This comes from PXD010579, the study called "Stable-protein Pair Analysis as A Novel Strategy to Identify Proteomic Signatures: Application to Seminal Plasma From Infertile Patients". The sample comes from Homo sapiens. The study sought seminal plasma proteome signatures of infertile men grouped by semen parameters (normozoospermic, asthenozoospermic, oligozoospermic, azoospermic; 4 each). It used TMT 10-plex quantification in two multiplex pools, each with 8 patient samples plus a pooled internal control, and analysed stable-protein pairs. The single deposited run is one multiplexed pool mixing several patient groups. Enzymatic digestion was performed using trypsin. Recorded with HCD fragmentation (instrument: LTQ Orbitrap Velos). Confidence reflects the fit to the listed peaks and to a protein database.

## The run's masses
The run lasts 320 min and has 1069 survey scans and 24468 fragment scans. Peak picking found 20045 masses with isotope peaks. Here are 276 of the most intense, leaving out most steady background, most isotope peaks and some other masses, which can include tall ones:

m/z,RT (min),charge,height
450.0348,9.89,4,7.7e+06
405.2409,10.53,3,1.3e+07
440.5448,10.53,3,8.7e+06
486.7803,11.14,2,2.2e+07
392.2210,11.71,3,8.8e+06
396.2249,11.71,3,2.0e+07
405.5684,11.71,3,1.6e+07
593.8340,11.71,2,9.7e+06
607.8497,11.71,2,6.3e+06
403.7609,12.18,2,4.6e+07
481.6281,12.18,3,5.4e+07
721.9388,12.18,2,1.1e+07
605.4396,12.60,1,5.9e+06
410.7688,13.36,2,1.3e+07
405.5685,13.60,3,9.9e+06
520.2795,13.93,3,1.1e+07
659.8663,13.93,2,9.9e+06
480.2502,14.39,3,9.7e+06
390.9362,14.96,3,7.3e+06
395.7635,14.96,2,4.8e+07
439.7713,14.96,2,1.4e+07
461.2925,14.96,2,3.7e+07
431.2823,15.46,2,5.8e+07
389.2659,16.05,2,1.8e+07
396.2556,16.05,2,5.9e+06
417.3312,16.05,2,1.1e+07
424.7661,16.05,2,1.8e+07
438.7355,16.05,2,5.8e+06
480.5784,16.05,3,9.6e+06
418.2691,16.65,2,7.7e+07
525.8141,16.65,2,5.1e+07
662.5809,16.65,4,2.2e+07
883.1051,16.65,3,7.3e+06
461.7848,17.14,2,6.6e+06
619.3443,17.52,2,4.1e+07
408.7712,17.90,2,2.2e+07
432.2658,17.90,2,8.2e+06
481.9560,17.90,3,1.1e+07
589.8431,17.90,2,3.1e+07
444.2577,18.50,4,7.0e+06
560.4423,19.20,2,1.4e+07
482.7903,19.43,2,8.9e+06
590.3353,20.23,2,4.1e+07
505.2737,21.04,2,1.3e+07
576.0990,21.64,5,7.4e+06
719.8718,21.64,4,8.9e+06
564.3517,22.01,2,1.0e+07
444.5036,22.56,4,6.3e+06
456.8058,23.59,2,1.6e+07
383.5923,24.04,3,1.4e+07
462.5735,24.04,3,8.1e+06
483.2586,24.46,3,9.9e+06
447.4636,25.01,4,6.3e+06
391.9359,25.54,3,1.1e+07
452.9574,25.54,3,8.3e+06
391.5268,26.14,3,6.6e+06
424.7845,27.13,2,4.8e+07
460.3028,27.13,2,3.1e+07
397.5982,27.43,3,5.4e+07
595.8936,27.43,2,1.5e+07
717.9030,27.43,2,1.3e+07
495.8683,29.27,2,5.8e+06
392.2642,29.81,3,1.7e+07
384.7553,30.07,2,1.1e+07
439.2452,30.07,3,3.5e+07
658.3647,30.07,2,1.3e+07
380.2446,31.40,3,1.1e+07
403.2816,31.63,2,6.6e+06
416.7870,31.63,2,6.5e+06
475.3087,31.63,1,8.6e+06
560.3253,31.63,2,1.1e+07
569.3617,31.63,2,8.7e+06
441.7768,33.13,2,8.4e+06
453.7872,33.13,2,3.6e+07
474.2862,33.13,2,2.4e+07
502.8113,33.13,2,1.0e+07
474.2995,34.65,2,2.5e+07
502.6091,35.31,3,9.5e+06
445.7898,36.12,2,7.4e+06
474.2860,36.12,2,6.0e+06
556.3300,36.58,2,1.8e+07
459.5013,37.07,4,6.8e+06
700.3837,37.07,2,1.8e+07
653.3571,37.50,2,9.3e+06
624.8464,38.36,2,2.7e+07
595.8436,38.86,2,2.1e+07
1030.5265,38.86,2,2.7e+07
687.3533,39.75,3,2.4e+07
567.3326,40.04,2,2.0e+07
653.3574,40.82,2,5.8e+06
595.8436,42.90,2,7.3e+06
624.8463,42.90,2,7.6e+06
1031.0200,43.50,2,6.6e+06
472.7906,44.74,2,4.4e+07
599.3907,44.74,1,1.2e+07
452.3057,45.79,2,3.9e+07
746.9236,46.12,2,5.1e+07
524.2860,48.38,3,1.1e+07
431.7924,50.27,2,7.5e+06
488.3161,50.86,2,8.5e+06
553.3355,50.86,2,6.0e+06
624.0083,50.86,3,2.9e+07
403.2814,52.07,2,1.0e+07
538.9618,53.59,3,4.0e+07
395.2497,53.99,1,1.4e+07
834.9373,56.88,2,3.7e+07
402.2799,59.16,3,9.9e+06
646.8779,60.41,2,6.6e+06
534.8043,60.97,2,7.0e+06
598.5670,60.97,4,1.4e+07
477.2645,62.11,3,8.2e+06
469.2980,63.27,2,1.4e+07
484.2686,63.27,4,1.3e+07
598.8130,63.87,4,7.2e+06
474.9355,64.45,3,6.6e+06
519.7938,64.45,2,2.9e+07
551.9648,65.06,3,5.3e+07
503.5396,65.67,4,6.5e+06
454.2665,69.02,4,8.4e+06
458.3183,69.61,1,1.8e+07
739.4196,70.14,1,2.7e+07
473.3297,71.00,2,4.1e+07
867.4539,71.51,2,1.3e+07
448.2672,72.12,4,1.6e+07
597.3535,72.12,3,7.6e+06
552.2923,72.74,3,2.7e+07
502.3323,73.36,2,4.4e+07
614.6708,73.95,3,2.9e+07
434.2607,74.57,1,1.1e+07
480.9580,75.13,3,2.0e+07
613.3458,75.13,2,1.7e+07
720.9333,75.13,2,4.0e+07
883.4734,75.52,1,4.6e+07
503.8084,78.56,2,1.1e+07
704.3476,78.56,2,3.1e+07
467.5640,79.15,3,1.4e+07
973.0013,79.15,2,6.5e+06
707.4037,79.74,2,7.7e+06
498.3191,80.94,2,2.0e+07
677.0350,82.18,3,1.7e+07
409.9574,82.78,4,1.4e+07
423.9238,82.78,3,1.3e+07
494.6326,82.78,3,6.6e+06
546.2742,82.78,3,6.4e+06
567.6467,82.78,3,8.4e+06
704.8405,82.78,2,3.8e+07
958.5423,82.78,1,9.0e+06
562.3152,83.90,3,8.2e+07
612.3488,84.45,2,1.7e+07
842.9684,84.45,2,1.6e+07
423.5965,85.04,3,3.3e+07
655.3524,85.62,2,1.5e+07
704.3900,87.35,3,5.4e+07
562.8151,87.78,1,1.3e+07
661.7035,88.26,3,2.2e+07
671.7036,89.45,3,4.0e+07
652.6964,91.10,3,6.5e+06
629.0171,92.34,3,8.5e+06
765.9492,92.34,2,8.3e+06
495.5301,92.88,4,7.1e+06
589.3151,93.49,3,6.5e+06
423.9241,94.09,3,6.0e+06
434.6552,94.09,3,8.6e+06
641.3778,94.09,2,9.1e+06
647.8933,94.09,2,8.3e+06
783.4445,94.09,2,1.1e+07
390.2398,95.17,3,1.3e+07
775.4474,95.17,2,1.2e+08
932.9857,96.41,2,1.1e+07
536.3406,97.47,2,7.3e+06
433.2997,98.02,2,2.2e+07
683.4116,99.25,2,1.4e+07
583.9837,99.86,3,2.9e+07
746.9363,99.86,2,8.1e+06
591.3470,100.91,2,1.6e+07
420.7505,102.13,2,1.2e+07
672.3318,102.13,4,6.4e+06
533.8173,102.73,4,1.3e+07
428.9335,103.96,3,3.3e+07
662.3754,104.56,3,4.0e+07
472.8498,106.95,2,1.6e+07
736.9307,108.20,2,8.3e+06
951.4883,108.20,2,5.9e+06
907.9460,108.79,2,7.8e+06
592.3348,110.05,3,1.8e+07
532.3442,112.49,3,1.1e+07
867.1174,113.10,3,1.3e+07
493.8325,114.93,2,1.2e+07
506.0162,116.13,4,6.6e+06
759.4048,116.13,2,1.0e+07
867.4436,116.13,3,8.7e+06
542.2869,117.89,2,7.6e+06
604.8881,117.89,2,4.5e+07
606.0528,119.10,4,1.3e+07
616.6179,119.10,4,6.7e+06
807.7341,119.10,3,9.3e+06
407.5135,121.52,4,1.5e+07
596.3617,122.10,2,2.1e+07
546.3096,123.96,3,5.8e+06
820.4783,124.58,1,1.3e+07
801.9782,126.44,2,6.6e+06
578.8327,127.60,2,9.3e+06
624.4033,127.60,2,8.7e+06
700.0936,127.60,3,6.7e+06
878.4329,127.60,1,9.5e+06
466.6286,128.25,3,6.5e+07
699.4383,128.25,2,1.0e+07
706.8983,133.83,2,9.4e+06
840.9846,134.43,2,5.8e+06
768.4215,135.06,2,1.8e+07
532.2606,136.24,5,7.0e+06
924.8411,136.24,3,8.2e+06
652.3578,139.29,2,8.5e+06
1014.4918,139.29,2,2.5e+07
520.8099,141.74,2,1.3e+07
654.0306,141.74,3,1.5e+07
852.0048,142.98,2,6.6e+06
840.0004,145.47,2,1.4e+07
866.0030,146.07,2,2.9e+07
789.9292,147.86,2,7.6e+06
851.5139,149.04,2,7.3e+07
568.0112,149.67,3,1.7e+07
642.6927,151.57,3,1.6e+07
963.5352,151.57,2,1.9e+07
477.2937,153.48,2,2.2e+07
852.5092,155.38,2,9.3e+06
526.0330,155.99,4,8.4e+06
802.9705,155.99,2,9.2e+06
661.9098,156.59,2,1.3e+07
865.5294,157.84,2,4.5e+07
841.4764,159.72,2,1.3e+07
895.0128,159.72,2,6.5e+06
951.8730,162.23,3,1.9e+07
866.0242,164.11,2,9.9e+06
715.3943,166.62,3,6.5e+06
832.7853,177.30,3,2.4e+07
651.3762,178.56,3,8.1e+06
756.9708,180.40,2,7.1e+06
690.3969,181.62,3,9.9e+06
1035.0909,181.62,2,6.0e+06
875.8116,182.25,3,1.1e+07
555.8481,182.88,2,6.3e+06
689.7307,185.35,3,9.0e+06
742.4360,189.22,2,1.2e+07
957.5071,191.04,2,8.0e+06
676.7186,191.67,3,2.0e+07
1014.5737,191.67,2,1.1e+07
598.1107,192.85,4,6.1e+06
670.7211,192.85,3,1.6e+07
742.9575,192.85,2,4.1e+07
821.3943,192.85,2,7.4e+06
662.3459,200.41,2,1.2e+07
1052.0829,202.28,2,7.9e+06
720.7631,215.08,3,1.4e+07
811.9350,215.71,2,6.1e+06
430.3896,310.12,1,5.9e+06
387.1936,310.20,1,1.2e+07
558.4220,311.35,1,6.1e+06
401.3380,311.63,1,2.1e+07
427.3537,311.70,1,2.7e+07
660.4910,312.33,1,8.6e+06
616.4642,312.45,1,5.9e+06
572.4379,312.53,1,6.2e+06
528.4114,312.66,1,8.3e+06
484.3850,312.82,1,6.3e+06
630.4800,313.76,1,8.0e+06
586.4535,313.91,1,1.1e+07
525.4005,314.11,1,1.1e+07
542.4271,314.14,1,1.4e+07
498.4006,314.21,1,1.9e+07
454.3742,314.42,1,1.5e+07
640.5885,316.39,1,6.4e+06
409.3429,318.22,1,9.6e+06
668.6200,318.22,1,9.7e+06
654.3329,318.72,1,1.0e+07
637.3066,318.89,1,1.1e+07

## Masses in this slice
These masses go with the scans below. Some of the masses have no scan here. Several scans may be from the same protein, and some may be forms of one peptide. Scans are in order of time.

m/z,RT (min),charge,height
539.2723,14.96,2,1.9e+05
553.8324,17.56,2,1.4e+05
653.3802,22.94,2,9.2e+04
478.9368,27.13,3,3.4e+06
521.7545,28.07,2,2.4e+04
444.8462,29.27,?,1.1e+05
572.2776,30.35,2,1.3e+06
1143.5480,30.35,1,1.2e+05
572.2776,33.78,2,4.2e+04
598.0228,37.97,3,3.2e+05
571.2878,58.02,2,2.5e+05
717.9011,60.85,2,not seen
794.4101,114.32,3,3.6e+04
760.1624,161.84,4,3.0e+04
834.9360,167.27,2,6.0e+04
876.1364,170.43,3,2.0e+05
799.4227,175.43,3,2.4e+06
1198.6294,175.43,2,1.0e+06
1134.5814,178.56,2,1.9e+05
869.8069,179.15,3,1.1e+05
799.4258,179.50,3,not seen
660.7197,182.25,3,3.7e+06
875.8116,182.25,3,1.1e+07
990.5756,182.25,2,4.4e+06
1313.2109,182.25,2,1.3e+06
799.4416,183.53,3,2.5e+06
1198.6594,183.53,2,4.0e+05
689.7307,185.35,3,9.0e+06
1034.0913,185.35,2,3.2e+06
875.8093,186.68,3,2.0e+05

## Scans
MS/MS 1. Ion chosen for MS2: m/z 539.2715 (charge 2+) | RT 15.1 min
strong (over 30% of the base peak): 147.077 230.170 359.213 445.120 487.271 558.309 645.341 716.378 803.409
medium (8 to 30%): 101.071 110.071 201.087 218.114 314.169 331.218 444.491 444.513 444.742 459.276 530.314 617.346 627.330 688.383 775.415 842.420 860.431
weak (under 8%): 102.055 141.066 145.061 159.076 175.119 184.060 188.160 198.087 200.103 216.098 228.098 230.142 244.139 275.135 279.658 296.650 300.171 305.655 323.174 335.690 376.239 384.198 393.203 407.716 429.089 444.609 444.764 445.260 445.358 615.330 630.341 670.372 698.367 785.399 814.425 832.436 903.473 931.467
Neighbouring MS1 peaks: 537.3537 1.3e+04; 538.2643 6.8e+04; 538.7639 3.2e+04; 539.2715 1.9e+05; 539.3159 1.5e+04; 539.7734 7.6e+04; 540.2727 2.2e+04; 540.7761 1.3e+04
Call: (+229.16)-EQASASGAQ (99%)
Fragment matches: imm Q (101.071); imm E (102.055); internal AS-H2O (141.066); internal SG (145.061); y1+ (147.077); internal AS (159.076); internal ASG-H2O (198.087); y2-H2O+ (200.103); y2-NH3+ (201.087); internal ASG (216.098); y2+ (218.114); tag ion (230.170); y3+ (275.135); a1+ (331.218); b1+ (359.213); a2+ (459.276); b2+ (487.271); a3+ (530.314); b3+ (558.309); a4+ (617.346); b4-H2O+ (627.330); b4+ (645.341); a5+ (688.383); b5-H2O+ (698.367); b5+ (716.378); a6+ (775.415); b6-H2O+ (785.399); b6+ (803.409); a7+ (832.436); b7-H2O+ (842.420); b7+ (860.431); a8+ (903.473); b8+ (931.467)

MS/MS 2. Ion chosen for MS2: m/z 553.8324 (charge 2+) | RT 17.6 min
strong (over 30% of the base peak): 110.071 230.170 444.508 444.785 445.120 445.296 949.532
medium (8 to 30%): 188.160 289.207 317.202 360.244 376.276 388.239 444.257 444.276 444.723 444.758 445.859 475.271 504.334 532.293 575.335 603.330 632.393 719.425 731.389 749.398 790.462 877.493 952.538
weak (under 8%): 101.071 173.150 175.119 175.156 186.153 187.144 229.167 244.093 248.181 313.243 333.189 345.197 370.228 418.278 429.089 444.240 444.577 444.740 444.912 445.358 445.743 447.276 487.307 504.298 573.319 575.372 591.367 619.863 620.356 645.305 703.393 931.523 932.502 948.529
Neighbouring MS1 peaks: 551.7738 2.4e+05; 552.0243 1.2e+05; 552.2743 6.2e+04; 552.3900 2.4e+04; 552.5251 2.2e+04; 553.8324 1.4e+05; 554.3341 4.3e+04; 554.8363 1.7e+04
Call: (+229.16)-SASGAQK(+229.16) (99%)
Fragment matches: imm Q (101.071); tag ion (230.170); a1+ (289.207); b1+ (317.202); a2+ (360.244); b2-H2O+ (370.228); y1+ (376.276); b2+ (388.239); a3+ (447.276); b3+ (475.271); y2-NH3+ (487.307); a4+ (504.298); y2+ (504.334); b4+ (532.293); a5+ (575.335); y3+ (575.372); b5+ (603.330); y4+ (632.393); a6+ (703.393); y5+ (719.425); b6+ (731.389); y6+ (790.462)

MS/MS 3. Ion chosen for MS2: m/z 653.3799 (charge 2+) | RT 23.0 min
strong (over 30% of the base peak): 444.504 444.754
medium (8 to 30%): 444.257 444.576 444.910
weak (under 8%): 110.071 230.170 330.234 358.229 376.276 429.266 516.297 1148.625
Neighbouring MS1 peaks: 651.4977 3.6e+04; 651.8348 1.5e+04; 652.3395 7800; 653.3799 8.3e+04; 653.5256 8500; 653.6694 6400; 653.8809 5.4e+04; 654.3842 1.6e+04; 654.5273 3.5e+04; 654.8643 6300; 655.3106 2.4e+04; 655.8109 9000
Call: (+229.16)-QASASGAQK(+229.16) (75%)
Fragment matches: tag ion (230.170); a1+ (330.234); b1+ (358.229); y1+ (376.276); b2+ (429.266); b3+ (516.297)

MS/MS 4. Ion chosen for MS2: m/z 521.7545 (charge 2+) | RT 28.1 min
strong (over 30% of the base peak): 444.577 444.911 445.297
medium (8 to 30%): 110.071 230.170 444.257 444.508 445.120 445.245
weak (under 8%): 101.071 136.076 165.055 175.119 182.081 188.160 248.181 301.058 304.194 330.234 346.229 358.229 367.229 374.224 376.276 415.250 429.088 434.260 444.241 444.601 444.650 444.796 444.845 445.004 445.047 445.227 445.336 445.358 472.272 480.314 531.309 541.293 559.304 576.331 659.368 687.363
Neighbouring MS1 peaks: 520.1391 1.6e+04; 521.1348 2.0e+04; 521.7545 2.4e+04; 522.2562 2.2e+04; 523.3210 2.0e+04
Call: (+229.16)-QGGSQSSY (85%)
Fragment matches: imm Q (101.071); imm Y (136.076); y1+ (182.081); tag ion (230.170); a1+ (330.234); b1+ (358.229); b2+ (415.250); b3+ (472.272); a4+ (531.309); b4-H2O+ (541.293); b4+ (559.304); a5+ (659.368); b5+ (687.363)

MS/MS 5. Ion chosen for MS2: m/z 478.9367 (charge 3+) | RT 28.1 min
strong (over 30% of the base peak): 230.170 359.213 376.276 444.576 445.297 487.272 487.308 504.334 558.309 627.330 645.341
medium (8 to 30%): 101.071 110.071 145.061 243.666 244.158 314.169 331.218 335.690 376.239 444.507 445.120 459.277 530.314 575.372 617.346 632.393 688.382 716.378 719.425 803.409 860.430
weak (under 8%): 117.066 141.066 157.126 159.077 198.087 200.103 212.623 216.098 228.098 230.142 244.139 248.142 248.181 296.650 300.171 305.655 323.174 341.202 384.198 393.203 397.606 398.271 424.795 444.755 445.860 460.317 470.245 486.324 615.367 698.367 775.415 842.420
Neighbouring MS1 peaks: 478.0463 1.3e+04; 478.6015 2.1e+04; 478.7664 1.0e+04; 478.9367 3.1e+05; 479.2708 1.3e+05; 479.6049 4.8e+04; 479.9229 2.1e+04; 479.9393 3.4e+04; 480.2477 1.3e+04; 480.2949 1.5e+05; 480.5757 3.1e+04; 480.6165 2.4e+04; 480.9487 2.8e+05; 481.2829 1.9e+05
Relative to scan 2, this peptide measures about 328.14 Da heavier. Shared peaks include scan 2's y1+, y2+, y3+, y4+ and y5+. Shifted by that mass: that scan's b1+ to 645.341 (b4+ here), b2+ to 716.378 (b5+ here), b3+ to 803.409 (b6+ here), b4+ to 860.430 (b7+ here).
Call: (+229.16)-EQASASGAQK(+229.16) (99%)
Fragment matches: imm Q (101.071); internal SG-CO (117.066); internal AS-H2O (141.066); internal SG (145.061); internal AS (159.077); internal ASG-H2O (198.087); internal QA (200.103); internal ASG (216.098); tag ion (230.170); y2-NH3++ (244.158); a1+ (331.218); b1+ (359.213); y1+ (376.276); a2+ (459.277); b2-NH3+ (470.245); y2-H2O+ (486.324); b2+ (487.272); y2-NH3+ (487.308); y2+ (504.334); a3+ (530.314); b3+ (558.309); y3+ (575.372); y4-NH3+ (615.367); a4+ (617.346); b4-H2O+ (627.330); y4+ (632.393); b4+ (645.341); a5+ (688.382); b5-H2O+ (698.367); b5+ (716.378); y5+ (719.425); a6+ (775.415); b6+ (803.409); b7-H2O+ (842.420); b7+ (860.430)

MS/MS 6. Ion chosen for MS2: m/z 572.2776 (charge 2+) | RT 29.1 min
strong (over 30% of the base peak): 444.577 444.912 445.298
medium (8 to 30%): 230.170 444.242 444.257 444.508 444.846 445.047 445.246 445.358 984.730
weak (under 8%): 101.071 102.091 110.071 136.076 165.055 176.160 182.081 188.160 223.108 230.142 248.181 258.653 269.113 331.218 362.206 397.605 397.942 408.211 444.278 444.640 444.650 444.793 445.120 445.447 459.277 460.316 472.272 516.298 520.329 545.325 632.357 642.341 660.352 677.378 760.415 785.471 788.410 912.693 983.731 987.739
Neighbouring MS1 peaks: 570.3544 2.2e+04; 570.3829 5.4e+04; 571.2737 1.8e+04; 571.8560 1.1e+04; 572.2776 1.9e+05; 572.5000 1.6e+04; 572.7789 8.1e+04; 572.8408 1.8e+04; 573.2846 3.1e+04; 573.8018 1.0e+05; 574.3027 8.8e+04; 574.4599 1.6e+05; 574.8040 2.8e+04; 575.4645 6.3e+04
Against scan 4, this peptide measures about 101.05 Da heavier. Recurring here: scan 4's y1+. Shifted by that mass: that scan's b1+ to 459.277 (b2+ here), b2+ to 516.298 (b3+ here), b4+ to 660.352 (b5+ here), b5+ to 788.410 (b6+ here).
Call: (+229.16)-TQGGSQSSY (90%)
Fragment matches: imm Q (101.071); imm Y (136.076); y1+ (182.081); tag ion (230.170); y2+ (269.113); b1+ (331.218); b2+ (459.277); b3+ (516.298); a5+ (632.357); b5-H2O+ (642.341); b5+ (660.352); a6+ (760.415); b6+ (788.410)

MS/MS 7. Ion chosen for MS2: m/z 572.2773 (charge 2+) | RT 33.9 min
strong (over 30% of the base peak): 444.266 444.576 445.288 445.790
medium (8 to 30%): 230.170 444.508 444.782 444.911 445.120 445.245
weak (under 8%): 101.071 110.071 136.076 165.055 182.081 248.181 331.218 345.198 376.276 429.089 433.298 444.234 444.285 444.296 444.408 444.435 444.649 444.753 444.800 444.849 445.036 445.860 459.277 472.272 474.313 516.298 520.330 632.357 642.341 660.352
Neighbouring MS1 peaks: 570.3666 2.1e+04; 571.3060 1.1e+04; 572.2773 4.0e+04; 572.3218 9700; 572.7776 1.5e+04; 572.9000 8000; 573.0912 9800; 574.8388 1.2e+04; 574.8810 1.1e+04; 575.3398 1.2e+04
Same precursor as scan 6, but 5 min later. Shared peaks include that scan's b1+, b2+, b3+, b5+ and y1+.
Call: (+229.16)-TQGGSQSSY (75%)
Fragment matches: imm Q (101.071); imm Y (136.076); y1+ (182.081); tag ion (230.170); b1+ (331.218); b2+ (459.277); b3+ (516.298); a5+ (632.357); b5-H2O+ (642.341); b5+ (660.352)

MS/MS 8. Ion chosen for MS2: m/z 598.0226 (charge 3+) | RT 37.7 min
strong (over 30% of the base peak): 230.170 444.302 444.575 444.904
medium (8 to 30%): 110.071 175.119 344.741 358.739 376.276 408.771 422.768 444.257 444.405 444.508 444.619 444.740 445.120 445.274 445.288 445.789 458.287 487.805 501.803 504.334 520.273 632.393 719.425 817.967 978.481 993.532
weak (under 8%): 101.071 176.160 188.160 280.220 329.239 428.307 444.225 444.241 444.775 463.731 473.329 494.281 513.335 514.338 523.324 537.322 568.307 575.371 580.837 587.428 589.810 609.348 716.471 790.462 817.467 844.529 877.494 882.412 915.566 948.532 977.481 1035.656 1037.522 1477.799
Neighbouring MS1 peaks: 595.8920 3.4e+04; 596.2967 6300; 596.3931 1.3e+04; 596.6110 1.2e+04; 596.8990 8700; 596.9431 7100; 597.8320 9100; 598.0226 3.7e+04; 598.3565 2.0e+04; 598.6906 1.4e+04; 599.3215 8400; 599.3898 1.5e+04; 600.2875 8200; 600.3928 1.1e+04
Relative to scan 5, this peptide measures about 357.26 Da heavier. The peaks in common include that scan's y1+, y2+, y3+, y4+ and y5+. Moved by the same mass: scan 5's b1+ to 716.471 (b2+ here), b2+ to 844.529 (b3+ here), b3+ to 915.566 (b4+ here).
Call: (+229.16)-K(+229.16)EQASASGAQK(+229.16) (99%)
Fragment matches: imm Q (101.071); tag ion (230.170); b2++ (358.739); y1+ (376.276); b3++ (422.768); b4++ (458.287); b5++ (501.803); y2+ (504.334); b6++ (537.322); y3+ (575.371); b7++ (580.837); b1+ (587.428); b8++ (609.348); y4+ (632.393); b2+ (716.471); y5+ (719.425); y6+ (790.462); b3+ (844.529); y7+ (877.494); b4+ (915.566); y8+ (948.532)

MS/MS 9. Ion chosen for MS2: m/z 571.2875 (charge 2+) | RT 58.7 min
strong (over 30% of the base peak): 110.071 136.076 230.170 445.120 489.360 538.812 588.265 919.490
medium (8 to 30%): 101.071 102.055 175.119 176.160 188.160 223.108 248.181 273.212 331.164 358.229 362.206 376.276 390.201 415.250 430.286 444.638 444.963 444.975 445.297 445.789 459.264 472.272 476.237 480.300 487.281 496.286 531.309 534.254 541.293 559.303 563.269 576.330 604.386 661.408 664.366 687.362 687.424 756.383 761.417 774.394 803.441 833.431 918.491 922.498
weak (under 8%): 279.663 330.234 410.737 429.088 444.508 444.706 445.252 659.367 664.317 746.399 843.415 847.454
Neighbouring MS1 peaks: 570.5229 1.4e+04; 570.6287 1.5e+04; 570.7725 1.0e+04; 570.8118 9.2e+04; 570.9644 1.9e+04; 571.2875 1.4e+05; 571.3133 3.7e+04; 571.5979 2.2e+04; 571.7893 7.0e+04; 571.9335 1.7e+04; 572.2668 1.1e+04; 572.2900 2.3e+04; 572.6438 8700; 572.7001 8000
Against scan 4, this peptide measures about 99.07 Da heavier. Shared peaks include scan 4's b1+, b2+, b3+, b4+ and b5+.
Call: (+229.16)-QGGSQSSYV (99%)
Fragment matches: imm Q (101.071); imm Y (136.076); tag ion (230.170); a1+ (330.234); b1+ (358.229); b2+ (415.250); b3+ (472.272); a4+ (531.309); b4-H2O+ (541.293); b4+ (559.303); a5+ (659.367); b5+ (687.362); a6+ (746.399); b6-H2O+ (756.383); b6+ (774.394); b7-H2O+ (843.415)

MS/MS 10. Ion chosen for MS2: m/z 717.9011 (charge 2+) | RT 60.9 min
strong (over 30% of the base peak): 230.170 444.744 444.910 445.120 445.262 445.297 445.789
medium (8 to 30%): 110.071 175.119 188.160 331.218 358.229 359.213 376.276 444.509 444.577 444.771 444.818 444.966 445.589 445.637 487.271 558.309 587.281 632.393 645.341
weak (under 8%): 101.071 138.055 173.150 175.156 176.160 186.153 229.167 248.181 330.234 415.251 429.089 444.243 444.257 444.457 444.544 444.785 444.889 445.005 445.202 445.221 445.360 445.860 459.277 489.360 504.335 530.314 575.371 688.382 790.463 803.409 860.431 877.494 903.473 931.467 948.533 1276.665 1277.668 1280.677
Same neutral mass as scan 5, in a different charge state, but 33 min later. Shared peaks include that scan's b3+, b4+, b6+, b7+, y1+, y2+, y3+ and y4+.
Call: (+229.16)-EQASASGAQK(+229.16) (99%)
Fragment matches: imm Q (101.071); tag ion (230.170); a1+ (331.218); b1+ (359.213); y1+ (376.276); a2+ (459.277); b2+ (487.271); y2+ (504.335); a3+ (530.314); b3+ (558.309); y3+ (575.371); y4+ (632.393); b4+ (645.341); y6+ (790.463); b6+ (803.409); b7+ (860.431); y7+ (877.494); a8+ (903.473); b8+ (931.467); y8+ (948.533)

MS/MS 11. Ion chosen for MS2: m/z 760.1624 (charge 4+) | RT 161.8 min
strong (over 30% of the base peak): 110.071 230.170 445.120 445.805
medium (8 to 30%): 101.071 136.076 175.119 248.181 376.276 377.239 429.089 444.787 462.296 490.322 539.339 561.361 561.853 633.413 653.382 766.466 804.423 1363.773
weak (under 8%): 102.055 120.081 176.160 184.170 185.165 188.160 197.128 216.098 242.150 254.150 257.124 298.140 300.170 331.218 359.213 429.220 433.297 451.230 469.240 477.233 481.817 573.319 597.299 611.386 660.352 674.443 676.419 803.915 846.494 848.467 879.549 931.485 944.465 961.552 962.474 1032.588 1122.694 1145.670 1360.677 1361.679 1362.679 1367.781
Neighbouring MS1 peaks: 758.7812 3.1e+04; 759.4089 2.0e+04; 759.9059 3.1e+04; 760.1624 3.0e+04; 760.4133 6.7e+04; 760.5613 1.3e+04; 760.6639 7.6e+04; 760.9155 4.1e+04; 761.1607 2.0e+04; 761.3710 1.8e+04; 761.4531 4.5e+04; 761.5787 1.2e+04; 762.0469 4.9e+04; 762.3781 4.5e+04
Call: (+229.16)-TQGGSQSSYVLQTEELVVNK(+229.16)QQR (60%)
Fragment matches: imm Q (101.071); imm E (102.055); imm Y (136.076); y1+ (175.119); tag ion (230.170); b1+ (331.218); b4+ (573.319); b5+ (660.352); b8-H2O+ (944.465); b8+ (962.474)

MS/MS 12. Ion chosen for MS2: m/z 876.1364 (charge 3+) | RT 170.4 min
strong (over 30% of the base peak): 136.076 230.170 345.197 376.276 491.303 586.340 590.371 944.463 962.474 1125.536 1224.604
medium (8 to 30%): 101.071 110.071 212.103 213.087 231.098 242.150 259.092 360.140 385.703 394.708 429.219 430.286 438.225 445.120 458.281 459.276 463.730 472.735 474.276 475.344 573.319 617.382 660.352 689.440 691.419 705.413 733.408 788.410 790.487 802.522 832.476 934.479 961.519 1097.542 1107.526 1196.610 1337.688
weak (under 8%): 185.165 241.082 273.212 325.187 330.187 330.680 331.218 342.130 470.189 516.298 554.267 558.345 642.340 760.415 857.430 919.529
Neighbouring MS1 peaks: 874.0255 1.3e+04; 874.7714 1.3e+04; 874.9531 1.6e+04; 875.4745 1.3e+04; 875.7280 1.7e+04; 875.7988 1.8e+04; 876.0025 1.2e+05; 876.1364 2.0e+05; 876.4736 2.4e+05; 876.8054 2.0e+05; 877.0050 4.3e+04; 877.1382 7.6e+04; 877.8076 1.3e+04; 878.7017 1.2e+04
Relative to scan 6, this peptide measures about 1482.85 Da heavier. Shared peaks include that scan's b1+, b2+, b3+, b5+ and b6+.
Call: (+229.16)-TQGGSQSSYVLQTEELVVN(+0.98)K(+229.16) (99%)
Fragment matches: imm Q (101.071); imm Y (136.076); internal TE-H2O (213.087); tag ion (230.170); internal TE (231.098); internal EE-H2O (241.082); internal LQ (242.150); internal EE (259.092); b1+ (331.218); internal TEE-H2O (342.130); internal TEE (360.140); y1+ (376.276); b2+ (459.276); y2-NH3+ (474.276); y2+ (491.303); b3+ (516.298); b4+ (573.319); y3+ (590.371); b5-H2O+ (642.340); b5+ (660.352); y4+ (689.440); a6+ (760.415); b6+ (788.410); y5+ (802.522); b7-H2O+ (857.430); a8+ (934.479); b8-H2O+ (944.463); b8+ (962.474); a9+ (1097.542); b9-H2O+ (1107.526); b9+ (1125.536); a10+ (1196.610); b10+ (1224.604); b11+ (1337.688)

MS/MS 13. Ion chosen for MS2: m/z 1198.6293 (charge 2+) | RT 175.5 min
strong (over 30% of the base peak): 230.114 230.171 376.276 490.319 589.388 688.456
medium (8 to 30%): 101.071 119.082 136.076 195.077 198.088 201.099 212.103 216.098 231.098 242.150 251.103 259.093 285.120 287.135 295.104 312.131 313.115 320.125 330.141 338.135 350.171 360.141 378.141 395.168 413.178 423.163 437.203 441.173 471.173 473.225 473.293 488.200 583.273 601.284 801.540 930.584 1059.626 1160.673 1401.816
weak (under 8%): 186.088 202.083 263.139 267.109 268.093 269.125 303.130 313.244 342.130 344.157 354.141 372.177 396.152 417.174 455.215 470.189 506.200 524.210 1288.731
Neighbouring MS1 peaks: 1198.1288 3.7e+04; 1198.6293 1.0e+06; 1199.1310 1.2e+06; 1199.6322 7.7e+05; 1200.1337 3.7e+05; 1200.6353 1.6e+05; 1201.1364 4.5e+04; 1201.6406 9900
Call: TQGGSQSSYVLQTEELVVNK(+229.16) (99%)
Fragment matches: imm Q (101.071); imm Y (136.076); internal QG (186.088); internal SQ-H2O (198.088); internal GGS (202.083); b2-H2O+ (212.103); internal SQ (216.098); b2+ (230.114); tag ion (230.171); internal TE (231.098); internal LQ (242.150); internal SY (251.103); internal EE (259.093); internal YV (263.139); b3-H2O+ (269.125); internal SQS-H2O (285.120); b3+ (287.135); internal SQS (303.130); internal SSY-H2O (320.125); internal QGGS (330.141); internal SSY (338.135); internal TEE-H2O (342.130); b4+ (344.157); internal SYV (350.171); internal TEE (360.141); internal EEL (372.177); y1+ (376.276); b5-H2O+ (413.178); internal SSYV (437.203); internal TEEL (473.225); y2-NH3+ (473.293); internal QTEE (488.200); y2+ (490.319); y3+ (589.388); y4+ (688.456); y5+ (801.540); y6+ (930.584); y7+ (1059.626); y8+ (1160.673); y9+ (1288.731); y10+ (1401.816)

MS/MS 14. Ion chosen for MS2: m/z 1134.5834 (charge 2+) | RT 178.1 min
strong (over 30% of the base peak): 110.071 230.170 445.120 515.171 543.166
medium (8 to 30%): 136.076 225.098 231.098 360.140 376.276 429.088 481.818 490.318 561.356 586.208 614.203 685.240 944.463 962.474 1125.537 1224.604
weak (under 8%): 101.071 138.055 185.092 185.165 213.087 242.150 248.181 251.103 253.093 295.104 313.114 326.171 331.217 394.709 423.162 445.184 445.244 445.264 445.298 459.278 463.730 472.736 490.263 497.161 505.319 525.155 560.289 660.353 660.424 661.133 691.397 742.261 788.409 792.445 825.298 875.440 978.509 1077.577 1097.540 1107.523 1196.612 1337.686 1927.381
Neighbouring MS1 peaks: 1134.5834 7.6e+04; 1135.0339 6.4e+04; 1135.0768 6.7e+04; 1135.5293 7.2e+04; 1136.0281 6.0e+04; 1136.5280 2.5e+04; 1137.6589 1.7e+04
Against scan 6, this peptide measures about 1124.61 Da heavier. The peaks in common include that scan's b1+, b2+, b5+ and b6+.
Call: (+229.16)-TQGGSQSSYVLQTEELVVN (90%)
Fragment matches: imm Q (101.071); imm Y (136.076); tag ion (230.170); b1+ (331.217); b2+ (459.278); b5+ (660.353); b6+ (788.409); b7+ (875.440); b8-H2O+ (944.463); b8+ (962.474); a9+ (1097.540); b9-H2O+ (1107.523); b9+ (1125.537); a10+ (1196.612); b10+ (1224.604); b11+ (1337.686)

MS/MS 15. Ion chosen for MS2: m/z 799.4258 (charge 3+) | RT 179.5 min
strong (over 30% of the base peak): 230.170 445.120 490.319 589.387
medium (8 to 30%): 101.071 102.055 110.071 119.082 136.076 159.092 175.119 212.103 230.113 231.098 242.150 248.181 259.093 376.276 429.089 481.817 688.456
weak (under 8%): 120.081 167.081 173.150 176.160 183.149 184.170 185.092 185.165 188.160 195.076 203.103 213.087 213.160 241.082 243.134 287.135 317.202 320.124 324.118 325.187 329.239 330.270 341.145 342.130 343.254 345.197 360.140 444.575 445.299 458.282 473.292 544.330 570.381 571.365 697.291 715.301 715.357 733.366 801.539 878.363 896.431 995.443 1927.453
Same neutral mass as scan 13, at another charge, but 4 min later. Recurring here: scan 13's b2+, b3+, y1+, y2+, y3+, y4+ and y5+.
Call: TQGGSQSSYVLQTEELVVNK(+229.16) (90%)
Fragment matches: imm Q (101.071); imm E (102.055); imm Y (136.076); b2-H2O+ (212.103); b2-NH3+ (213.087); b2+ (230.113); tag ion (230.170); b3+ (287.135); internal TEE-H2O (342.130); internal TEE (360.140); y1+ (376.276); y2-NH3+ (473.292); y2+ (490.319); y3+ (589.387); y4+ (688.456); b8-H2O+ (715.301); y5+ (801.539); b9-H2O+ (878.363); b10+ (995.443)

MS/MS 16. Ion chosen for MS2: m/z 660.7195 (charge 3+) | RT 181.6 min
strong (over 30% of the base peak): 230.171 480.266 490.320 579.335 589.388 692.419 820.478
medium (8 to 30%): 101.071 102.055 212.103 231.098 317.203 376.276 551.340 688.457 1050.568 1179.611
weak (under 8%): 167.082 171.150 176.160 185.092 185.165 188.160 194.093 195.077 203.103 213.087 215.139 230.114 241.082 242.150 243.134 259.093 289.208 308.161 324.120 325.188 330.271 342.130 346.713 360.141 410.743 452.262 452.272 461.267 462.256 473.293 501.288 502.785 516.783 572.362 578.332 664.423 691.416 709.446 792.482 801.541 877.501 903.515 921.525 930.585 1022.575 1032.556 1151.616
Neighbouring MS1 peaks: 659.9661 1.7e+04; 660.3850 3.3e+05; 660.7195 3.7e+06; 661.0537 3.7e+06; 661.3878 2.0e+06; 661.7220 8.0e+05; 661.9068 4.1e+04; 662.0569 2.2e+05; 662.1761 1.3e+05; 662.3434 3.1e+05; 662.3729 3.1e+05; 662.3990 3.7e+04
Relative to scan 13, the neutral mass is about 416.11 Da lighter. The peaks in common include scan 13's y1+, y2+, y3+, y4+, y5+ and y6+.
Call: (+229.16)-SYVLQTEELVVNK(+229.16) (99%)
Fragment matches: imm Q (101.071); imm E (102.055); internal TE-CO (203.103); internal QT-H2O (212.103); internal TE-H2O (213.087); internal EL-CO (215.139); internal QT (230.114); tag ion (230.171); internal TE (231.098); internal EE-H2O (241.082); internal LQ (242.150); internal EL (243.134); internal EE (259.093); a1+ (289.208); b1+ (317.203); internal TEE-H2O (342.130); internal TEE (360.141); y1+ (376.276); a2+ (452.272); b2-H2O+ (462.256); y2-NH3+ (473.293); b2+ (480.266); y2+ (490.320); a3+ (551.340); y3-NH3+ (572.362); b3+ (579.335); y3+ (589.388); a4+ (664.423); y4+ (688.457); b4+ (692.419); a5+ (792.482); y5+ (801.541); b5+ (820.478); b6-H2O+ (903.515); b6+ (921.525); y6+ (930.585); a7+ (1022.575); b7-H2O+ (1032.556); b7+ (1050.568); a8+ (1151.616); b8+ (1179.611)

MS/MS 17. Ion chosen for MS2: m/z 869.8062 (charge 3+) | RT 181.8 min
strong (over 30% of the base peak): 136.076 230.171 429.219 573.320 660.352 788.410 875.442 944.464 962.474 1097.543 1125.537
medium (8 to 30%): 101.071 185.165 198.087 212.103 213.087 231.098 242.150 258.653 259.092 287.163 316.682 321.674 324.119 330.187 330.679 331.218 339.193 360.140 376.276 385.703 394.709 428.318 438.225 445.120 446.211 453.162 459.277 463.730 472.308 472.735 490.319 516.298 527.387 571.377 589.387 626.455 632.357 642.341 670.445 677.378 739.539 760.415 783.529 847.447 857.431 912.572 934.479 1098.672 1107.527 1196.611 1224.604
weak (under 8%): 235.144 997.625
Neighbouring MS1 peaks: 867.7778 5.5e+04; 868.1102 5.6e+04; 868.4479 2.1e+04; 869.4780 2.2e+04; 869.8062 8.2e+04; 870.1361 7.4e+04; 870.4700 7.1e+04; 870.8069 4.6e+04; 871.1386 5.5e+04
Call: unidentified

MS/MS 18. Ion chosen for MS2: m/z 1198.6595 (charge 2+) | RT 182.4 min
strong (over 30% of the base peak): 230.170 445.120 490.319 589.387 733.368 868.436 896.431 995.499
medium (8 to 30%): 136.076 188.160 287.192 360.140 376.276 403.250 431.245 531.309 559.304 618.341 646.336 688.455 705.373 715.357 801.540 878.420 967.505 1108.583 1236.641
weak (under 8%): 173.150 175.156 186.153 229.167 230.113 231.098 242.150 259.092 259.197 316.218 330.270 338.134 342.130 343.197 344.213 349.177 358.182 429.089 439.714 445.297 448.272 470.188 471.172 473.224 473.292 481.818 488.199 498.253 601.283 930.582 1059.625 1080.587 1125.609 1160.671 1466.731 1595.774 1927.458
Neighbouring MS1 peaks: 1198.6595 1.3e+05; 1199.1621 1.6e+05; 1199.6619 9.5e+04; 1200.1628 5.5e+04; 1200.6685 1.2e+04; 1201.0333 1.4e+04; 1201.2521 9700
The same neutral mass as scan 15, in a different charge state, but 3 min later. A modification may sit on another residue here, which would move the fragments between the two sites. The peaks in common include scan 15's y1+, y2+, y3+, y4+ and y5+.
Call: (+229.16)-GGSQSSYVLQTEELVVNK(+229.16) (99%)
Fragment matches: imm Y (136.076); internal QT (230.113); tag ion (230.170); internal TE (231.098); internal LQ (242.150); internal EE (259.092); a1+ (259.197); b1+ (287.192); a2+ (316.218); internal SSY (338.134); internal TEE-H2O (342.130); internal LQT (343.197); b2+ (344.213); internal TEE (360.140); y1+ (376.276); a3+ (403.250); b3+ (431.245); internal TEEL (473.224); y2-NH3+ (473.292); internal QTEE (488.199); y2+ (490.319); a4+ (531.309); b4+ (559.304); y3+ (589.387); a5+ (618.341); b5+ (646.336); y4+ (688.455); a6+ (705.373); b6-H2O+ (715.357); b6+ (733.368); y5+ (801.540); a7+ (868.436); b7-H2O+ (878.420); b7+ (896.431); y6+ (930.582); a8+ (967.505); b8+ (995.499); y7+ (1059.625); a9+ (1080.587); b9+ (1108.583); y8+ (1160.671); b10+ (1236.641); b12+ (1466.731); b13+ (1595.774)

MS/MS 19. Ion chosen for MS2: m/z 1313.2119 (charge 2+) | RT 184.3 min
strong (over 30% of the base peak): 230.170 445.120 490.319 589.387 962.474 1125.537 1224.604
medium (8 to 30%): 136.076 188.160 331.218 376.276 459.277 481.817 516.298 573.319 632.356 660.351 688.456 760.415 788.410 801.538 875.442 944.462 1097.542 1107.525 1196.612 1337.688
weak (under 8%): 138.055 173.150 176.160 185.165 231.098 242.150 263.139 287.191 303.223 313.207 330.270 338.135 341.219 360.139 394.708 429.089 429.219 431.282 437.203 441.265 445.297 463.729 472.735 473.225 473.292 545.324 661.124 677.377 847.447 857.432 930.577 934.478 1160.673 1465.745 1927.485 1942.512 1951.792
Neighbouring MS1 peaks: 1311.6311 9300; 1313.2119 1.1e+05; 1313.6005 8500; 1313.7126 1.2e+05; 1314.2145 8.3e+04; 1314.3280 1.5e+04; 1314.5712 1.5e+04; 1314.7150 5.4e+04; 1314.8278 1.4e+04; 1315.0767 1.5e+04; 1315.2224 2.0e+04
Against scan 15, the neutral mass is about 229.15 Da heavier. Recurring here: scan 15's y1+, y2+, y3+, y4+ and y5+. Moved by the same mass: scan 15's b2+ to 459.277, b3+ to 516.298, b10+ to 1224.604.
Call: (+229.16)-TQGGSQSSYVLQTEELVVNK(+229.16) (99%)
Fragment matches: imm Y (136.076); tag ion (230.170); internal TE (231.098); internal LQ (242.150); internal YV (263.139); a1+ (303.223); b1+ (331.218); internal SSY (338.135); internal VLQ (341.219); internal TEE (360.139); y1+ (376.276); a2+ (431.282); internal SSYV (437.203); b2-H2O+ (441.265); b2+ (459.277); internal TEEL (473.225); y2-NH3+ (473.292); y2+ (490.319); b3+ (516.298); a4+ (545.324); b4+ (573.319); y3+ (589.387); a5+ (632.356); b5+ (660.351); y4+ (688.456); a6+ (760.415); b6+ (788.410); y5+ (801.538); a7+ (847.447); b7-H2O+ (857.432); b7+ (875.442); y6+ (930.577); a8+ (934.478); b8-H2O+ (944.462); b8+ (962.474); a9+ (1097.542); b9-H2O+ (1107.525); b9+ (1125.537); y8+ (1160.673); a10+ (1196.612); b10+ (1224.604); b11+ (1337.688); b12+ (1465.745)

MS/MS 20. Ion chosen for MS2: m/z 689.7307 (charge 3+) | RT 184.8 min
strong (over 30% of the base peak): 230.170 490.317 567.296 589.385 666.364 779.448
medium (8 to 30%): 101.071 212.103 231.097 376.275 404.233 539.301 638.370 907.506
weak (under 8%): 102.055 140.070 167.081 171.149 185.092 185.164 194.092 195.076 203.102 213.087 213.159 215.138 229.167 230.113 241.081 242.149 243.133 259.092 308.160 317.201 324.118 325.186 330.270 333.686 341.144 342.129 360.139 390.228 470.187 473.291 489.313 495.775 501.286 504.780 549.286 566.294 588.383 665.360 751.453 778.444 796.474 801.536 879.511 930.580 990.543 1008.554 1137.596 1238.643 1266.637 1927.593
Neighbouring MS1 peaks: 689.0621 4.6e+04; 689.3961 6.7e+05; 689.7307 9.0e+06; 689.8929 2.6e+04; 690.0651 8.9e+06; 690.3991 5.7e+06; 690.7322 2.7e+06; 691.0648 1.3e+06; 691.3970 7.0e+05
Relative to scan 16, this peptide measures about 87.03 Da heavier. Recurring here: that scan's b1+, y1+, y2+, y3+, y5+ and y6+. Moved by the same mass: scan 16's b2+ to 567.296 (b3+ here), b3+ to 666.364 (b4+ here), b4+ to 779.448 (b5+ here), b5+ to 907.506 (b6+ here), b6+ to 1008.554 (b7+ here).
Call: (+229.16)-SSYVLQTEELVVNK(+229.16) (99%)
Fragment matches: imm Q (101.071); imm E (102.055); internal VL-CO (185.164); internal TE-CO (203.102); internal QT-H2O (212.103); internal TE-H2O (213.087); internal VL (213.159); internal EL-CO (215.138); internal QT (230.113); tag ion (230.170); internal TE (231.097); internal EE-H2O (241.081); internal LQ (242.149); internal EL (243.133); internal EE (259.092); b1+ (317.201); internal TEE-H2O (342.129); internal TEE (360.139); y1+ (376.275); b2+ (404.233); y2-NH3+ (473.291); y2+ (490.317); a3+ (539.301); b3-H2O+ (549.286); b3+ (567.296); y3+ (589.385); a4+ (638.370); b4+ (666.364); a5+ (751.453); b5+ (779.448); y5+ (801.536); a6+ (879.511); b6+ (907.506); y6+ (930.580); b7-H2O+ (990.543); b7+ (1008.554); b8+ (1137.596); a9+ (1238.643); b9+ (1266.637)

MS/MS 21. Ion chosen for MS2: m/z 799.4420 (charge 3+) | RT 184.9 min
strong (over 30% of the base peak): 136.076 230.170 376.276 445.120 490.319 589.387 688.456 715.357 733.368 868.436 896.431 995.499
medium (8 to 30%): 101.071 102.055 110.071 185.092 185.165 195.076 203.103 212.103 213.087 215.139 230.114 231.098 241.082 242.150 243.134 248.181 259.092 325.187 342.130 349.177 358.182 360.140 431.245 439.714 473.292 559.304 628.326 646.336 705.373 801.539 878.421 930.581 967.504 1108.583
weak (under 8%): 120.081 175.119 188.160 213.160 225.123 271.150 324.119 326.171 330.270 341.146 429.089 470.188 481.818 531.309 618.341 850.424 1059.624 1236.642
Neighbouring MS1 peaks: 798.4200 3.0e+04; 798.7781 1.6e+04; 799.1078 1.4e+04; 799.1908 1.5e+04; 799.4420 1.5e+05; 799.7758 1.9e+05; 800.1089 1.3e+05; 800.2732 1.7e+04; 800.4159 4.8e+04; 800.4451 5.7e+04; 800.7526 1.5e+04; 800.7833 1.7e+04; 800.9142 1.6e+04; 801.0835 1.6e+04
The same neutral mass as scan 18, at another charge, but 3 min later. The peaks in common include scan 18's b10+, y1+, y2+, y3+, y4+, y5+, y6+ and y7+.
Call: (+229.16)-GGSQSSYVLQTEELVVNK(+229.16) (99%)
Fragment matches: imm Q (101.071); imm E (102.055); imm Y (136.076); internal VL-CO (185.165); internal TE-CO (203.103); internal QT-H2O (212.103); internal TE-H2O (213.087); internal VL (213.160); internal EL-CO (215.139); internal EL-H2O (225.123); internal QT (230.114); tag ion (230.170); internal TE (231.098); internal EE-H2O (241.082); internal LQ (242.150); internal EL (243.134); internal EE (259.092); internal TEE-H2O (342.130); internal TEE (360.140); y1+ (376.276); b3+ (431.245); y2-NH3+ (473.292); y2+ (490.319); a4+ (531.309); b4+ (559.304); y3+ (589.387); a5+ (618.341); b5-H2O+ (628.326); b5+ (646.336); y4+ (688.456); a6+ (705.373); b6-H2O+ (715.357); b6+ (733.368); y5+ (801.539); a7+ (868.436); b7-H2O+ (878.421); b7+ (896.431); y6+ (930.581); a8+ (967.504); b8+ (995.499); y7+ (1059.624); b9+ (1108.583); b10+ (1236.642)

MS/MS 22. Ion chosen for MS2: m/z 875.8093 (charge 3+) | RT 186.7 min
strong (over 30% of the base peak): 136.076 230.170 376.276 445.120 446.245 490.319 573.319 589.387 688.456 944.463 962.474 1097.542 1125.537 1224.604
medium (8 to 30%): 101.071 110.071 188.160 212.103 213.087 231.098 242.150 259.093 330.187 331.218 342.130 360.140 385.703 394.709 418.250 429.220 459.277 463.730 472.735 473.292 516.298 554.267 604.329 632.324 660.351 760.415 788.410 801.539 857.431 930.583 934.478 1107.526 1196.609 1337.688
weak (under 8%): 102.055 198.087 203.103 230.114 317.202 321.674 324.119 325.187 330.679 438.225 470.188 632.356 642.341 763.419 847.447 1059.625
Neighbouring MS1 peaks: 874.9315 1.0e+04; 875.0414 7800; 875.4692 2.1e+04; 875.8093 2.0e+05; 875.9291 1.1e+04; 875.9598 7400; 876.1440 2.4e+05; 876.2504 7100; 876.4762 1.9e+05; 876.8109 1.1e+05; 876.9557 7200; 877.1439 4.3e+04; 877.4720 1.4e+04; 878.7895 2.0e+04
The same neutral mass as scan 19, in a different charge state, but 2 min later. Recurring here: scan 19's b10+, b11+, y1+, y2+, y3+, y4+, y5+ and y6+.
Call: (+229.16)-TQGGSQSSYVLQTEELVVNK(+229.16) (99%)
Fragment matches: imm Q (101.071); imm E (102.055); imm Y (136.076); internal TE-CO (203.103); internal QT-H2O (212.103); internal TE-H2O (213.087); internal QT (230.114); tag ion (230.170); internal TE (231.098); internal LQ (242.150); internal EE (259.093); b1+ (331.218); internal TEE-H2O (342.130); internal TEE (360.140); y1+ (376.276); b2+ (459.277); y2-NH3+ (473.292); y2+ (490.319); b3+ (516.298); b4+ (573.319); y3+ (589.387); a5+ (632.356); b5-H2O+ (642.341); b5+ (660.351); y4+ (688.456); a6+ (760.415); b6+ (788.410); y5+ (801.539); b7-H2O+ (857.431); y6+ (930.583); a8+ (934.478); b8-H2O+ (944.463); b8+ (962.474); y7+ (1059.625); a9+ (1097.542); b9-H2O+ (1107.526); b9+ (1125.537); a10+ (1196.609); b10+ (1224.604); b11+ (1337.688)

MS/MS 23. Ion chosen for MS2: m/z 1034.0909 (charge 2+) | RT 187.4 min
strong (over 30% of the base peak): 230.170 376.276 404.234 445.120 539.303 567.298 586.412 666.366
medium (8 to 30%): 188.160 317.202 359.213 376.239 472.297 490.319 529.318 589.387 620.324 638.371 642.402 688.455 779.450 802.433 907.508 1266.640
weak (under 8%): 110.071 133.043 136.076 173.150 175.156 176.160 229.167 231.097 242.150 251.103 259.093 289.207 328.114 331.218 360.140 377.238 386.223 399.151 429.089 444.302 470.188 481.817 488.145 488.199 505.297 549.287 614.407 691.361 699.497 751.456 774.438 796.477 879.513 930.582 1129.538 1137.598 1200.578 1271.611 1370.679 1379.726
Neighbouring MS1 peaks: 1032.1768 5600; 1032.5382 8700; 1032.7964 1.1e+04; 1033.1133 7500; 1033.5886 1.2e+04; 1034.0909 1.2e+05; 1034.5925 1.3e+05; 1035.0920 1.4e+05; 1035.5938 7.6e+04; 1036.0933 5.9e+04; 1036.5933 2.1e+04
Same neutral mass as scan 20, at another charge, but 3 min later. The peaks in common include that scan's b5+, b6+, b8+, b9+, y1+, y2+, y3+ and y6+.
Call: (+229.16)-SSYVLQTEELVVNK(+229.16) (99%)
Fragment matches: imm Y (136.076); tag ion (230.170); internal TE (231.097); internal LQ (242.150); internal SY (251.103); internal EE (259.093); a1+ (289.207); b1+ (317.202); internal TEE (360.140); a2+ (376.239); y1+ (376.276); b2-H2O+ (386.223); b2+ (404.234); internal QTEE (488.199); y2+ (490.319); a3+ (539.303); b3-H2O+ (549.287); b3+ (567.298); y3+ (589.387); a4+ (638.371); b4+ (666.366); y4+ (688.455); a5+ (751.456); b5+ (779.450); a6+ (879.513); b6+ (907.508); y6+ (930.582); b8+ (1137.598); b9+ (1266.640); b10+ (1379.726)

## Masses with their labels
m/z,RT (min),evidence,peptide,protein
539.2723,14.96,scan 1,(+229.16)-EQASASGAQ,SEMG2
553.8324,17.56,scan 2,(+229.16)-SASGAQK(+229.16),SEMG2
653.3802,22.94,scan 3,(+229.16)-QASASGAQK(+229.16) (uncertain),"SEMG2, if the peptide is right"
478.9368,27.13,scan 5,(+229.16)-EQASASGAQK(+229.16),SEMG2
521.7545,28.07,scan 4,(+229.16)-QGGSQSSY,SEMG2 (or a close relative)
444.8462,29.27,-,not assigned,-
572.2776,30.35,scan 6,(+229.16)-TQGGSQSSY,SEMG2
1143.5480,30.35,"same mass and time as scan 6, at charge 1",(+229.16)-TQGGSQSSY,SEMG2
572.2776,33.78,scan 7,(+229.16)-TQGGSQSSY (uncertain),"SEMG2, if the peptide is right"
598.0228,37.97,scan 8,(+229.16)-K(+229.16)EQASASGAQK(+229.16),SEMG2
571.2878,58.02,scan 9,(+229.16)-QGGSQSSYV,SEMG2 (or a close relative)
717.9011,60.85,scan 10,(+229.16)-EQASASGAQK(+229.16),SEMG2
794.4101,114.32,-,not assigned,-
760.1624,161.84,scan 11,(+229.16)-TQGGSQSSYVLQTEELVVNK(+229.16)QQR (uncertain),"SEMG2, if the peptide is right"
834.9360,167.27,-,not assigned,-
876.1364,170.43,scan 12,(+229.16)-TQGGSQSSYVLQTEELVVN(+0.98)K(+229.16),SEMG2
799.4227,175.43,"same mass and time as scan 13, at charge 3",TQGGSQSSYVLQTEELVVNK(+229.16),SEMG2
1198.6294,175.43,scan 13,TQGGSQSSYVLQTEELVVNK(+229.16),SEMG2
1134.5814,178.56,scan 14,(+229.16)-TQGGSQSSYVLQTEELVVN,SEMG2
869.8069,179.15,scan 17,not assigned,-
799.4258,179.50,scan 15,TQGGSQSSYVLQTEELVVNK(+229.16),SEMG2
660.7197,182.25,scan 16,(+229.16)-SYVLQTEELVVNK(+229.16),SEMG2
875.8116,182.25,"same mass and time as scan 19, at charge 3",(+229.16)-TQGGSQSSYVLQTEELVVNK(+229.16),SEMG2
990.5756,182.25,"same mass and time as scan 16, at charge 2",(+229.16)-SYVLQTEELVVNK(+229.16),SEMG2
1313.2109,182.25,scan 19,(+229.16)-TQGGSQSSYVLQTEELVVNK(+229.16),SEMG2
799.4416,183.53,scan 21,(+229.16)-GGSQSSYVLQTEELVVNK(+229.16),SEMG2
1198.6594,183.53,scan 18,(+229.16)-GGSQSSYVLQTEELVVNK(+229.16),SEMG2
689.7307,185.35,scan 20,(+229.16)-SSYVLQTEELVVNK(+229.16),SEMG2
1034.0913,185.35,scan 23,(+229.16)-SSYVLQTEELVVNK(+229.16),SEMG2
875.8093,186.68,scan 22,(+229.16)-TQGGSQSSYVLQTEELVVNK(+229.16),SEMG2

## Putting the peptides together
- Scans 1, 2, 4, 5, 6, 8, 9, 10, 12, 13, 14, 15, 16, 18, 19, 20, 21, 22 and 23: 12 peptides of Semenogelin-2 (SEMG2, Q02383). These scans cover residues 173-183 and 186-205 of its 582 residues. 2 of the peptides could also come from a close relative. Scans 3, 7 and 11 may belong here too.